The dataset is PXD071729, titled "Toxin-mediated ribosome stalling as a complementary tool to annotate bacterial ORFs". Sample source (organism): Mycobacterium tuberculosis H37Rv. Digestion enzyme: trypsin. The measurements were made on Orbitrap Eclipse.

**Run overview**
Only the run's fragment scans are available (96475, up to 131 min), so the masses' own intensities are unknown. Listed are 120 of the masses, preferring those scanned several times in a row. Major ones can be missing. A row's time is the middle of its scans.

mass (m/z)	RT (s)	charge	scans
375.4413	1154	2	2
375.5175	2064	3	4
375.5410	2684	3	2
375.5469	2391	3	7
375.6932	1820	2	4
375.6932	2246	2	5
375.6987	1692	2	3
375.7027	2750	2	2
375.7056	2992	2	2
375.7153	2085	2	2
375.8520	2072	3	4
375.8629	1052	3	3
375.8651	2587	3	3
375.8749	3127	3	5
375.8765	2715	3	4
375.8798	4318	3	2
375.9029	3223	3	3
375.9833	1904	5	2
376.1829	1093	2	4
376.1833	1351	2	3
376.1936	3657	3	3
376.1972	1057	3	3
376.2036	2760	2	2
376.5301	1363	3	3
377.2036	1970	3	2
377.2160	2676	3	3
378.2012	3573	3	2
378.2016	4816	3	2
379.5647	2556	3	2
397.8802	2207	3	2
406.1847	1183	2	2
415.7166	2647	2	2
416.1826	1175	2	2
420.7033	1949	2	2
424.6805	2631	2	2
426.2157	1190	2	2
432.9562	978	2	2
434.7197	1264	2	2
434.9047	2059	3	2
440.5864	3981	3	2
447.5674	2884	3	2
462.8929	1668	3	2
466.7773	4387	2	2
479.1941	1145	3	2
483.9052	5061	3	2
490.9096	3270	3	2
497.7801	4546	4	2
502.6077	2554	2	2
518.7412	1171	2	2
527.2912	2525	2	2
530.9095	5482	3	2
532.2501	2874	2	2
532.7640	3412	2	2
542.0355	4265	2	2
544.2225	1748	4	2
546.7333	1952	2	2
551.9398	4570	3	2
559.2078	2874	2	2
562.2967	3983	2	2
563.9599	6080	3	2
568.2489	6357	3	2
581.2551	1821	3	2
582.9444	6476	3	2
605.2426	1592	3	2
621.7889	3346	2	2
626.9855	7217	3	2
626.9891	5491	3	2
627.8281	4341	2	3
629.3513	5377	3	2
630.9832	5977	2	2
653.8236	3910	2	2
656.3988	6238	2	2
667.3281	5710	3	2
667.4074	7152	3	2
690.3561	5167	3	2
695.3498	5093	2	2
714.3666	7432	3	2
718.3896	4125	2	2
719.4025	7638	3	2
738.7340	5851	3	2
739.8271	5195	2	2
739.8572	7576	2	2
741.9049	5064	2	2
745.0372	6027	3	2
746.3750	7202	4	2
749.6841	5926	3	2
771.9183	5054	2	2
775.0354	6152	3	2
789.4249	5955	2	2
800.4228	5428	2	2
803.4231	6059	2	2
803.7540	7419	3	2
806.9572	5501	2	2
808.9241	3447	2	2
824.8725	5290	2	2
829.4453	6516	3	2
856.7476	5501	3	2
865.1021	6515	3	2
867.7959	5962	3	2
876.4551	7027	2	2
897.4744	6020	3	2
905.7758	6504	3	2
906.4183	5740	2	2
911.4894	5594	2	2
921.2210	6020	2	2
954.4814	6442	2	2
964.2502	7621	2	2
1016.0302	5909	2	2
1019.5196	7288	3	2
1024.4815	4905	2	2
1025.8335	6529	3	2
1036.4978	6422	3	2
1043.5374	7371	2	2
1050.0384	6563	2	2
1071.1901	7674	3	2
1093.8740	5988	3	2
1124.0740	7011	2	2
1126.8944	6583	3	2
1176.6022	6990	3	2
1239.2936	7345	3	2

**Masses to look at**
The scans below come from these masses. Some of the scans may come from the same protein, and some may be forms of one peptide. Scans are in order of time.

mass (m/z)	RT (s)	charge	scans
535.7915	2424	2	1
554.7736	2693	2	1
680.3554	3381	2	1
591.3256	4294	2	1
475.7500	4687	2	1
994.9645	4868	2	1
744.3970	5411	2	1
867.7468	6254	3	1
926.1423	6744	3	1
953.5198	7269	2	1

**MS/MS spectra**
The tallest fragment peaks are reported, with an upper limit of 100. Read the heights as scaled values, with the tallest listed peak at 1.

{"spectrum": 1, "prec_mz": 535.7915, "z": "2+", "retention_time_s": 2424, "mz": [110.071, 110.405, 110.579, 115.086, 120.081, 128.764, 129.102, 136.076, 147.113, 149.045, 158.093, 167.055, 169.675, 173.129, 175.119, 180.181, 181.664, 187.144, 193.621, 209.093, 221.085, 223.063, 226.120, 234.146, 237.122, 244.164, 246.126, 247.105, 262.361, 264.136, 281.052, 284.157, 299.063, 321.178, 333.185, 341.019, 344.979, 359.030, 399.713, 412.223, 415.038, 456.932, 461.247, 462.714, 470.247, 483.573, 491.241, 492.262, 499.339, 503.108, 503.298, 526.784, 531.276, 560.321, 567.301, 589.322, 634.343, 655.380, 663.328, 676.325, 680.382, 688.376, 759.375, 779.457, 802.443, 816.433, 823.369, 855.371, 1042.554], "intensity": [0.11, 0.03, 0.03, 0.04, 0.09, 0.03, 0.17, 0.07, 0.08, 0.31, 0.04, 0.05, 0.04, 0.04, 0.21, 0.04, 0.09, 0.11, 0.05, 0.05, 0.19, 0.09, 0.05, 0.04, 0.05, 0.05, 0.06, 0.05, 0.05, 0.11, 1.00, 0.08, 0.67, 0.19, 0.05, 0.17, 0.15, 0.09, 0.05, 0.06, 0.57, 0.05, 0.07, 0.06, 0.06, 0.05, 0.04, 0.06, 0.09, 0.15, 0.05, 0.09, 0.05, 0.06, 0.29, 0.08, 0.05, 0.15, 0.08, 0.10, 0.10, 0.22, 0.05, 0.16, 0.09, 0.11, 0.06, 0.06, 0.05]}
Assigned peaks: 175.119 (y1) | 333.185 (y3) | 470.247 (y4) | 567.301 (y5) | 284.157 (y5++) | 680.382 (y6) | 779.457 (y7) | 158.093 (y1-NH3) | 264.136 (a2) | 526.784 (p-H2O++) | 110.071 (immonium H) | 136.076 (immonium Y)
Suggested sequence: QYVLPHSAR, probability 0.99
From: Uroporphyrinogen decarboxylase (hemE, P9WFE1)

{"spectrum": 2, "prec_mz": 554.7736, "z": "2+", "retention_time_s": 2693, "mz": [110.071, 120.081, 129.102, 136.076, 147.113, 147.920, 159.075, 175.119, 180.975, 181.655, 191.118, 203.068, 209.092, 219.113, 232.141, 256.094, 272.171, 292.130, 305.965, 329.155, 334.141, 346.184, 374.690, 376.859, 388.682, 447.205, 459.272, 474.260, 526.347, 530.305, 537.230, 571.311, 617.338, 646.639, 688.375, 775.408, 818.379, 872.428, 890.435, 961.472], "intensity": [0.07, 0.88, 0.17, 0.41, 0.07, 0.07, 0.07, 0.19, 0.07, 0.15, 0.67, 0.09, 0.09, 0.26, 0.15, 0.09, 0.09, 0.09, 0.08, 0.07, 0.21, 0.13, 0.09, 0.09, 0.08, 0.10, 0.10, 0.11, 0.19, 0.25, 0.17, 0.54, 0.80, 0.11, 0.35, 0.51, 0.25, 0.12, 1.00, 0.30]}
Assigned peaks: 175.119 (y1) | 232.141 (y2) | 346.184 (y3) | 459.272 (y4) | 530.305 (y5) | 617.338 (y6) | 688.375 (y7) | 775.408 (y8) | 890.435 (y9) | 961.472 (y10) | 219.113 (b2) | 334.141 (b3) | 329.155 (y3-NH3) | 872.428 (y9-H2O) | 191.118 (a2) | 159.075 (SA internal) | 203.068 (DS internal) | 120.081 (immonium F)
Suggested sequence: FADSASALNGR, probability 0.99
From: Endonuclease 8 1 (nei1, P9WNB9)

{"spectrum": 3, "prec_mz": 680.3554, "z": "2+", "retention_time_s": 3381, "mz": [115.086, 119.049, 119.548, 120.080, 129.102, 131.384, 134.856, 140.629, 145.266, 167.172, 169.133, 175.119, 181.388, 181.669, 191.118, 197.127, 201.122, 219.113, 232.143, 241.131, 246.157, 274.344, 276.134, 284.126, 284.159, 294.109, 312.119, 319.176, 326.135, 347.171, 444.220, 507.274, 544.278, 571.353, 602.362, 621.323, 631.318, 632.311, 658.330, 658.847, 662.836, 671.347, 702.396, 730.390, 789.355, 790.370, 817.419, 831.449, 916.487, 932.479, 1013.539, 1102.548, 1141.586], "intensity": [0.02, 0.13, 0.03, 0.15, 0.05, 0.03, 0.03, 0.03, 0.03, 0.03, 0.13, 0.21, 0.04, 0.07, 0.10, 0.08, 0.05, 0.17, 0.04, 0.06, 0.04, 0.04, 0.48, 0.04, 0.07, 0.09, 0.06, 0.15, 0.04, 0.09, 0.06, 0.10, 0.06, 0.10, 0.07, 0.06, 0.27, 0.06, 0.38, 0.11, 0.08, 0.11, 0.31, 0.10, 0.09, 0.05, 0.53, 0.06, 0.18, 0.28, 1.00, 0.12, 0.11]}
Assigned peaks: 175.119 (y1) | 232.143 (y2) | 544.278 (y5) | 631.318 (y6) | 730.390 (y7) | 817.419 (y8) | 916.487 (y9) | 1013.539 (y10) | 507.274 (y10++) | 1141.586 (y12) | 219.113 (b2) | 276.134 (b3) | 347.171 (b4) | 444.220 (b5) | 191.118 (a2) | 319.176 (a4) | 671.347 (p-H2O++) | 169.133 (PV-CO internal) | 197.127 (PV internal) | 284.159 (PVS internal) | 120.080 (immonium F)
Suggested sequence: FAGAPVSVSSPQGR, probability 0.99
From: Endonuclease 8 1 (nei1, P9WNB9)

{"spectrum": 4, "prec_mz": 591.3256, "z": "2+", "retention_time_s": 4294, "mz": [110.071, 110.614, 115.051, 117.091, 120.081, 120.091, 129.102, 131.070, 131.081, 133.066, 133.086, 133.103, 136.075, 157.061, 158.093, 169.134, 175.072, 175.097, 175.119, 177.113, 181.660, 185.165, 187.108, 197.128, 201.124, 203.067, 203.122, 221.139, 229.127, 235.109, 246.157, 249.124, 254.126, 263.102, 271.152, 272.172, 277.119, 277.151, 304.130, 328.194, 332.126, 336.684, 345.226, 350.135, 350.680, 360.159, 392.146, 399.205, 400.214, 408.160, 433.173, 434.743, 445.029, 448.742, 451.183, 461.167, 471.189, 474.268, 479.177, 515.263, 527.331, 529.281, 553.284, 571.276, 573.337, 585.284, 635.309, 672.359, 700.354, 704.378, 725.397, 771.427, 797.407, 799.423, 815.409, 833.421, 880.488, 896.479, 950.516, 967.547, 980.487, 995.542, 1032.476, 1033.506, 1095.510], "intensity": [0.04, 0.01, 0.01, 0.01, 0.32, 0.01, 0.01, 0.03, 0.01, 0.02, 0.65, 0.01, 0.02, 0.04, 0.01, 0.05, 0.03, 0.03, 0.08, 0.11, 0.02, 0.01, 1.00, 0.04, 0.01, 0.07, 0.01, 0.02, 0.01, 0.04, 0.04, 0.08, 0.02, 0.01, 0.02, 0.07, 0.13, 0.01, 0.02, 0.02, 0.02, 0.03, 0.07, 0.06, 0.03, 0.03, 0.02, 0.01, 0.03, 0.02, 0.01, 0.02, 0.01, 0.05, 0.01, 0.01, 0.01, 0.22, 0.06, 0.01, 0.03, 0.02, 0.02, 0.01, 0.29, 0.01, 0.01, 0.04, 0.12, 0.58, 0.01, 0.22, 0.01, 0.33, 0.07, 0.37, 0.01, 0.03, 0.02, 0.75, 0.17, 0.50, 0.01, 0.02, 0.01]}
Assigned peaks: 187.108 (y2) | 271.152 (b2) | 553.284 (b6) | 700.354 (b7) | 350.680 (b7++) | 799.423 (b8) | 400.214 (b8++) | 896.479 (b9) | 448.742 (b9++) | 995.542 (b10) | 254.126 (b2-NH3) | 672.359 (a7) | 771.427 (a8) | 967.547 (a10) | 529.281 (PGAGFV internal) | 120.081 (immonium F)
Suggested sequence: NRPGAGFVPVPA, probability 0.99
From: Possible protease (Rv3668c, I6YGW2)
Probable second peptide in the scan: SDFEMVEVAR, charge 2, m/z 591.78; its peaks: 175.119 (y1) | 203.067 (b2) | 246.157 (y2) | 345.226 (y3) | 350.135 (b3) | 474.268 (y4) | 479.177 (b4) | 573.337 (y5) | 704.378 (y6) | 833.421 (y7) | 980.487 (y8) | 1095.510 (y9)

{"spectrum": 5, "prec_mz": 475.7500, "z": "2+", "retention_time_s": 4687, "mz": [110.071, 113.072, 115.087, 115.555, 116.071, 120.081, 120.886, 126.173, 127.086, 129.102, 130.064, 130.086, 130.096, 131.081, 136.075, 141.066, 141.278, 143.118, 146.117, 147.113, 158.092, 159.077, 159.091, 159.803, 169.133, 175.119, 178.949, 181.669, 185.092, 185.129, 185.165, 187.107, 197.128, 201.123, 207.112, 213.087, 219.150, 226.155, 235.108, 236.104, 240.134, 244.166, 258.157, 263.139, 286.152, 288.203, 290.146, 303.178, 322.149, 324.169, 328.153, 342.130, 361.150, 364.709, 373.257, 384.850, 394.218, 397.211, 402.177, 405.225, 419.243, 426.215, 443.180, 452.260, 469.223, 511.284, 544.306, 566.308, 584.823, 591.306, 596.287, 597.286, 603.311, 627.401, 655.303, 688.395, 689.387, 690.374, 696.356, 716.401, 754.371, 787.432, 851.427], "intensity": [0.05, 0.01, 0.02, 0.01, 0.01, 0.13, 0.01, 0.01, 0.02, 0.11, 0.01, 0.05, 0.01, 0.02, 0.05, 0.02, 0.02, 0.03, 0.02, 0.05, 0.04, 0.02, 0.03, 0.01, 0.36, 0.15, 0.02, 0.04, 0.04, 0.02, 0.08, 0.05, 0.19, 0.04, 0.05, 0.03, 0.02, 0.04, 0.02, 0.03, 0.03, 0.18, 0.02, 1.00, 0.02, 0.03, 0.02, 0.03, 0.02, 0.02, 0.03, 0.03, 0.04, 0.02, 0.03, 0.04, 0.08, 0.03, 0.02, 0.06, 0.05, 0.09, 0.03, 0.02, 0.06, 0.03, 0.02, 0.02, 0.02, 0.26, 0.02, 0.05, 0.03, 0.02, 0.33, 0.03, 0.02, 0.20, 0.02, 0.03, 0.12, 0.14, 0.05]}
Assigned peaks: 175.119 (y1) | 322.149 (y2) | 469.223 (y3) | 655.303 (y4) | 328.153 (y4++) | 754.371 (y5) | 851.427 (y6) | 426.215 (y6++) | 197.128 (b2) | 158.092 (y1-NH3) | 258.157 (y2-CH4SO) | 405.225 (y3-CH4SO) | 591.306 (y4-CH4SO) | 690.374 (y5-CH4SO) | 394.218 (y6-CH4SO++) | 169.133 (a2) | 120.081 (immonium F) | 159.091 (immonium W)
Suggested sequence: VPVWFM(+15.99)R, probability 0.99
From: Uroporphyrinogen decarboxylase (hemE, P9WFE1)

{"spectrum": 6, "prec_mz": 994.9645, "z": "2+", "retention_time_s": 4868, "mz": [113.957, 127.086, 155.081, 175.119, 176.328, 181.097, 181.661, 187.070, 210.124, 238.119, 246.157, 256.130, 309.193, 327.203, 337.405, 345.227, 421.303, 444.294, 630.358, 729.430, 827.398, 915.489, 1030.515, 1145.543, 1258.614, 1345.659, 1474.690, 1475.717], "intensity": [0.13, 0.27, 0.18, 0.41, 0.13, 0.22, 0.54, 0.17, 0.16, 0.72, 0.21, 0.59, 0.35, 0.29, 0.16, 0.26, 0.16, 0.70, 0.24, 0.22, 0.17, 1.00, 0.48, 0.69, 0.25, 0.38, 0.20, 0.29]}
Assigned peaks: 175.119 (y1) | 246.157 (y2) | 345.227 (y3) | 444.294 (y4) | 630.358 (y6) | 729.430 (y7) | 915.489 (y9) | 1030.515 (y10) | 1145.543 (y11) | 1258.614 (y12) | 1345.659 (y13) | 1474.690 (y14) | 155.081 (b2) | 256.130 (b3) | 238.119 (b3-H2O) | 127.086 (a2) | 187.070 (GE internal)
Suggested sequence: GPTVC(+57.02)ESIDDGEVADVVAR, probability 0.99
From: Endonuclease 8 1 (nei1, P9WNB9)

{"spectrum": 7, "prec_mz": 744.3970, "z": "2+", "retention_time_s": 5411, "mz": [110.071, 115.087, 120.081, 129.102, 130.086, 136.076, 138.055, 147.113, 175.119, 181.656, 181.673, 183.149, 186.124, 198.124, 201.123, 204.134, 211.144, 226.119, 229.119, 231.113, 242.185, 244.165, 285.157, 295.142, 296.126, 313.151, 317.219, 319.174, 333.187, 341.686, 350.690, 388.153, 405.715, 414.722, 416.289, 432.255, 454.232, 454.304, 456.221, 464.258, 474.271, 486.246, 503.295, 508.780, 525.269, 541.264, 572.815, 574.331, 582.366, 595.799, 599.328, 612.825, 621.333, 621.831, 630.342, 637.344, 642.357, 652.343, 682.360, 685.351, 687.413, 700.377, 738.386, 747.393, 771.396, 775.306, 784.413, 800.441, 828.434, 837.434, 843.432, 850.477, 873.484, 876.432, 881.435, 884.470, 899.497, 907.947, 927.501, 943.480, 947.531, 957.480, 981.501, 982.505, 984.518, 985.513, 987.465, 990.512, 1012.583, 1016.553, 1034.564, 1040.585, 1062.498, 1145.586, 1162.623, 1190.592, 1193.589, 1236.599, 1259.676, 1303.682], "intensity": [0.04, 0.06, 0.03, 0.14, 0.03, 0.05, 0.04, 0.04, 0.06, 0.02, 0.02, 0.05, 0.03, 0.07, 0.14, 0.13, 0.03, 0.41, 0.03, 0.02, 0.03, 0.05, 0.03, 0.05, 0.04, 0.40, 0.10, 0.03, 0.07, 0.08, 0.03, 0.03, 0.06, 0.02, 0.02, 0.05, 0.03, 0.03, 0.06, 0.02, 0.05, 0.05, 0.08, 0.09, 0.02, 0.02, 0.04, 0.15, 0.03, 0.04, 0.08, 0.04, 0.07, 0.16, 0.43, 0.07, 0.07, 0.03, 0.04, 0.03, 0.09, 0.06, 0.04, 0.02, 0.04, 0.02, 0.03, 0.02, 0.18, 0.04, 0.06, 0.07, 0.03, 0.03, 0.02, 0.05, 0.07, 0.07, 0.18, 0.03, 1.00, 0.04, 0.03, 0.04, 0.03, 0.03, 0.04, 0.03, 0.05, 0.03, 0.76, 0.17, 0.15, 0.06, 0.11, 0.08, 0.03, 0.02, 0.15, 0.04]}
Assigned peaks: 175.119 (y1) | 333.187 (y3) | 432.255 (y4) | 503.295 (y5) | 574.331 (y6) | 687.413 (y7) | 850.477 (y8) | 947.531 (y9) | 474.271 (y9++) | 1034.564 (y10) | 1162.623 (y11) | 1259.676 (y12) | 630.342 (y12++) | 229.119 (b2) | 454.232 (b4) | 541.264 (b5) | 1016.553 (y10-H2O) | 508.780 (y10-H2O++) | 1145.586 (y11-NH3) | 572.815 (y11-H2O++) | 621.333 (y12-H2O++) | 621.831 (y12-NH3++) | 201.123 (a2) | 183.149 (LP-CO internal) | 198.124 (PQ-CO internal) | 211.144 (LP internal) | 226.119 (PQ internal) | 295.142 (PQS-H2O internal) | 313.151 (PQS internal) | 136.076 (immonium Y)
Suggested sequence: DLPQSPYLAAVTGR, probability 0.99
From: Uroporphyrinogen decarboxylase (hemE, P9WFE1)
Probable second peptide in the scan: RGGTNLTQVLKDAESDEVLGK, charge 3, m/z 744.06; its peaks: 147.113 (y1) | 204.134 (y2) | 317.219 (y3) | 416.289 (y4) | 486.246 (b5) | 599.328 (b6) | 700.377 (b7) | 747.393 (y7) | 828.434 (b8) | 876.432 (y8) | 927.501 (b9) | 1040.585 (b10) | 1062.498 (y10) | 1190.592 (y11) | 1303.682 (y12)

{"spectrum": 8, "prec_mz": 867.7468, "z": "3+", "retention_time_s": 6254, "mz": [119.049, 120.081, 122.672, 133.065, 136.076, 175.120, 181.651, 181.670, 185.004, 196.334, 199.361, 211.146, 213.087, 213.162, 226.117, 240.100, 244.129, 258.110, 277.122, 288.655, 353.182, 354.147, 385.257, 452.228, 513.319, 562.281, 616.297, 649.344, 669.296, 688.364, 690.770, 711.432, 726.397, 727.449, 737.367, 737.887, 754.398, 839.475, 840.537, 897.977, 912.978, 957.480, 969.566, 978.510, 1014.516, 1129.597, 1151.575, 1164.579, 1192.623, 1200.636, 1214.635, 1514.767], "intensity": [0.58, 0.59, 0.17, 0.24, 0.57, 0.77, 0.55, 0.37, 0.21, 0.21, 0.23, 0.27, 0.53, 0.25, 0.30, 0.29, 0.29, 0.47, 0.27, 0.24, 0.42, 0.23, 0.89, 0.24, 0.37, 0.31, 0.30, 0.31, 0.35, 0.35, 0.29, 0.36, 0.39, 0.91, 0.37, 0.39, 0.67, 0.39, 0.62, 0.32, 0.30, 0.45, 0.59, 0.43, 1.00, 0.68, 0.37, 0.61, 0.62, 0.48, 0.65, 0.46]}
Assigned peaks: 175.120 (y1) | 385.257 (y3) | 513.319 (y4) | 727.449 (y6) | 840.537 (y7) | 969.566 (y8) | 1129.597 (y9) | 1200.636 (y10) | 120.081 (immonium F) | 136.076 (immonium Y)
Suggested sequence: YSM(+15.99)LAAC(+57.02)FEPDVAC(+57.02)EITLQPIR with an M+1 precursor, probability 0.90
From: Uroporphyrinogen decarboxylase (hemE, P9WFE1)

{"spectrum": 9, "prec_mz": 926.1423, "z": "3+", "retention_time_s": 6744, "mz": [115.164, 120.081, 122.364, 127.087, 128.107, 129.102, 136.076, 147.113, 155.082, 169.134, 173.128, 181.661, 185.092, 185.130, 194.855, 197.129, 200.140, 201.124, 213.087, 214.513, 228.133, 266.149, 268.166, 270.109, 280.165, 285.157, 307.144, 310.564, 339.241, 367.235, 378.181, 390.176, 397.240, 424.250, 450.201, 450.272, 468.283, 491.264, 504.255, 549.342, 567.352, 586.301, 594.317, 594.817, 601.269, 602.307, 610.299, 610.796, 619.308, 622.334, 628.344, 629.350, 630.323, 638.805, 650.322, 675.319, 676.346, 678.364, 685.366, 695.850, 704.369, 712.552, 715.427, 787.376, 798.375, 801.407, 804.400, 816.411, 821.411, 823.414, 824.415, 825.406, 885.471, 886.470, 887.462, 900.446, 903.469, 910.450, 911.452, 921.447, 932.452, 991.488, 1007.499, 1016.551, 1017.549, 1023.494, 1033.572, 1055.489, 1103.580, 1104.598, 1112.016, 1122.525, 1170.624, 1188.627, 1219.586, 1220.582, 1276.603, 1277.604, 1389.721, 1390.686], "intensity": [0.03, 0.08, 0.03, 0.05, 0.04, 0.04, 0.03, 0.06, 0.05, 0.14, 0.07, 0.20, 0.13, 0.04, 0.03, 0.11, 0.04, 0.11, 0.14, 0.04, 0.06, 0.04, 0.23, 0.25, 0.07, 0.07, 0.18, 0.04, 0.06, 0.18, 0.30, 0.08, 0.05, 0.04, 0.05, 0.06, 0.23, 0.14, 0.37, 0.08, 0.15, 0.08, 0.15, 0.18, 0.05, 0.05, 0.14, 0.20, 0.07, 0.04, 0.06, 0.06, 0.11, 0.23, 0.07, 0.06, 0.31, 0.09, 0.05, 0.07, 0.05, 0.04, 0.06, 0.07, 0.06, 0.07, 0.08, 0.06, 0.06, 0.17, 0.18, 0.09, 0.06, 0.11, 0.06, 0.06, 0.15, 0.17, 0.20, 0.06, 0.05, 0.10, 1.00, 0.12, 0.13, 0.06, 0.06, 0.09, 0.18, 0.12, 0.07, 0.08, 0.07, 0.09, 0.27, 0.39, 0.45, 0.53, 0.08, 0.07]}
Assigned peaks: 147.113 (y1) | 307.144 (y2) | 378.181 (y3) | 491.264 (y4) | 676.346 (y6) | 823.414 (y7) | 910.450 (y8) | 1007.499 (y9) | 504.255 (y9++) | 1122.525 (y10) | 1219.586 (y11) | 610.299 (y11++) | 1276.603 (y12) | 638.805 (y12++) | 201.124 (b2) | 397.240 (b4) | 468.283 (b5) | 567.352 (b6) | 1103.580 (b11) | 129.102 (y1-H2O) | 1023.494 (y20-NH3++) | 280.165 (b3-H2O) | 450.272 (b5-H2O) | 549.342 (b6-H2O) | 173.128 (a2) | 127.087 (GP-CO internal) | 155.082 (GP internal) | 169.134 (PV-CO internal) | 185.092 (PS internal) | 185.130 (AI internal) | 197.129 (PV internal) | 200.140 (IN-CO internal) | 213.087 (PD internal) | 228.133 (IN internal) | 268.166 (PVA internal) | 270.109 (GPD internal) | 285.157 (ING internal) | 367.235 (PVAV internal) | 390.176 (NGFA internal) | 628.344 (PVAVFN internal) | 630.323 (PSFGQI internal) | 120.081 (immonium F) | 610.796 (y11++ M+1) | 824.415 (y7 M+1) | 1220.582 (y11 M+1) | 1277.604 (y12 M+1)
Suggested sequence: VTPVAVFNGFAINGIGPDPSFGQIAC(+57.02)K, probability 0.99
From: Possible protease (Rv3668c, I6YGW2)

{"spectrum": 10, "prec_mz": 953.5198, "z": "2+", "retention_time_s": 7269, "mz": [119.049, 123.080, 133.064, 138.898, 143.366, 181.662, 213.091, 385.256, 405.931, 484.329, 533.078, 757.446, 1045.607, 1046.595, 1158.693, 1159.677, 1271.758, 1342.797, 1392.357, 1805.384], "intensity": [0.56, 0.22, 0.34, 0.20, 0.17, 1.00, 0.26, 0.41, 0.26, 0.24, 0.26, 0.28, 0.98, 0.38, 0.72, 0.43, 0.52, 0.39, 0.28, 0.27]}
Assigned peaks: 385.256 (y3) | 484.329 (y4) | 1045.607 (y9) | 1158.693 (y10) | 1271.758 (y11) | 1342.797 (y12)
Suggested sequence: YDVDAAILFSDIVVPLR, probability 0.90
From: Uroporphyrinogen decarboxylase (hemE, P9WFE1)

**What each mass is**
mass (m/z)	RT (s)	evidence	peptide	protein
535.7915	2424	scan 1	QYVLPHSAR	hemE
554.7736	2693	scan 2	FADSASALNGR	nei1
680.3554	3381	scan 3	FAGAPVSVSSPQGR	nei1
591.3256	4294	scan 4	NRPGAGFVPVPA	Possible protease (I6YGW2)
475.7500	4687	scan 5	VPVWFM(+15.99)R	hemE
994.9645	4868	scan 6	GPTVC(+57.02)ESIDDGEVADVVAR	nei1
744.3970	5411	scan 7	DLPQSPYLAAVTGR	hemE
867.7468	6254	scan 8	YSM(+15.99)LAAC(+57.02)FEPDVAC(+57.02)EITLQPIR with an M+1 precursor	hemE
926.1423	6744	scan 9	VTPVAVFNGFAINGIGPDPSFGQIAC(+57.02)K	Possible protease (I6YGW2)
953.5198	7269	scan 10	YDVDAAILFSDIVVPLR	hemE

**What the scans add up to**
- Scans 1, 5, 7, 8 and 10: 5 peptides of Uroporphyrinogen decarboxylase (hemE, P9WFE1). These scans cover residues 6-19, 24-30, 46-67, 69-85 and 221-229 of its 357 residues.
- Scans 2, 3 and 6: 3 peptides of Endonuclease 8 1 (nei1, P9WNB9). These scans cover residues 18-42 and 107-125 of its 268 residues.
- Scans 4 and 9: 2 peptides of Possible protease (Rv3668c, I6YGW2). These scans cover residues 110-136 and 221-232 of its 232 residues.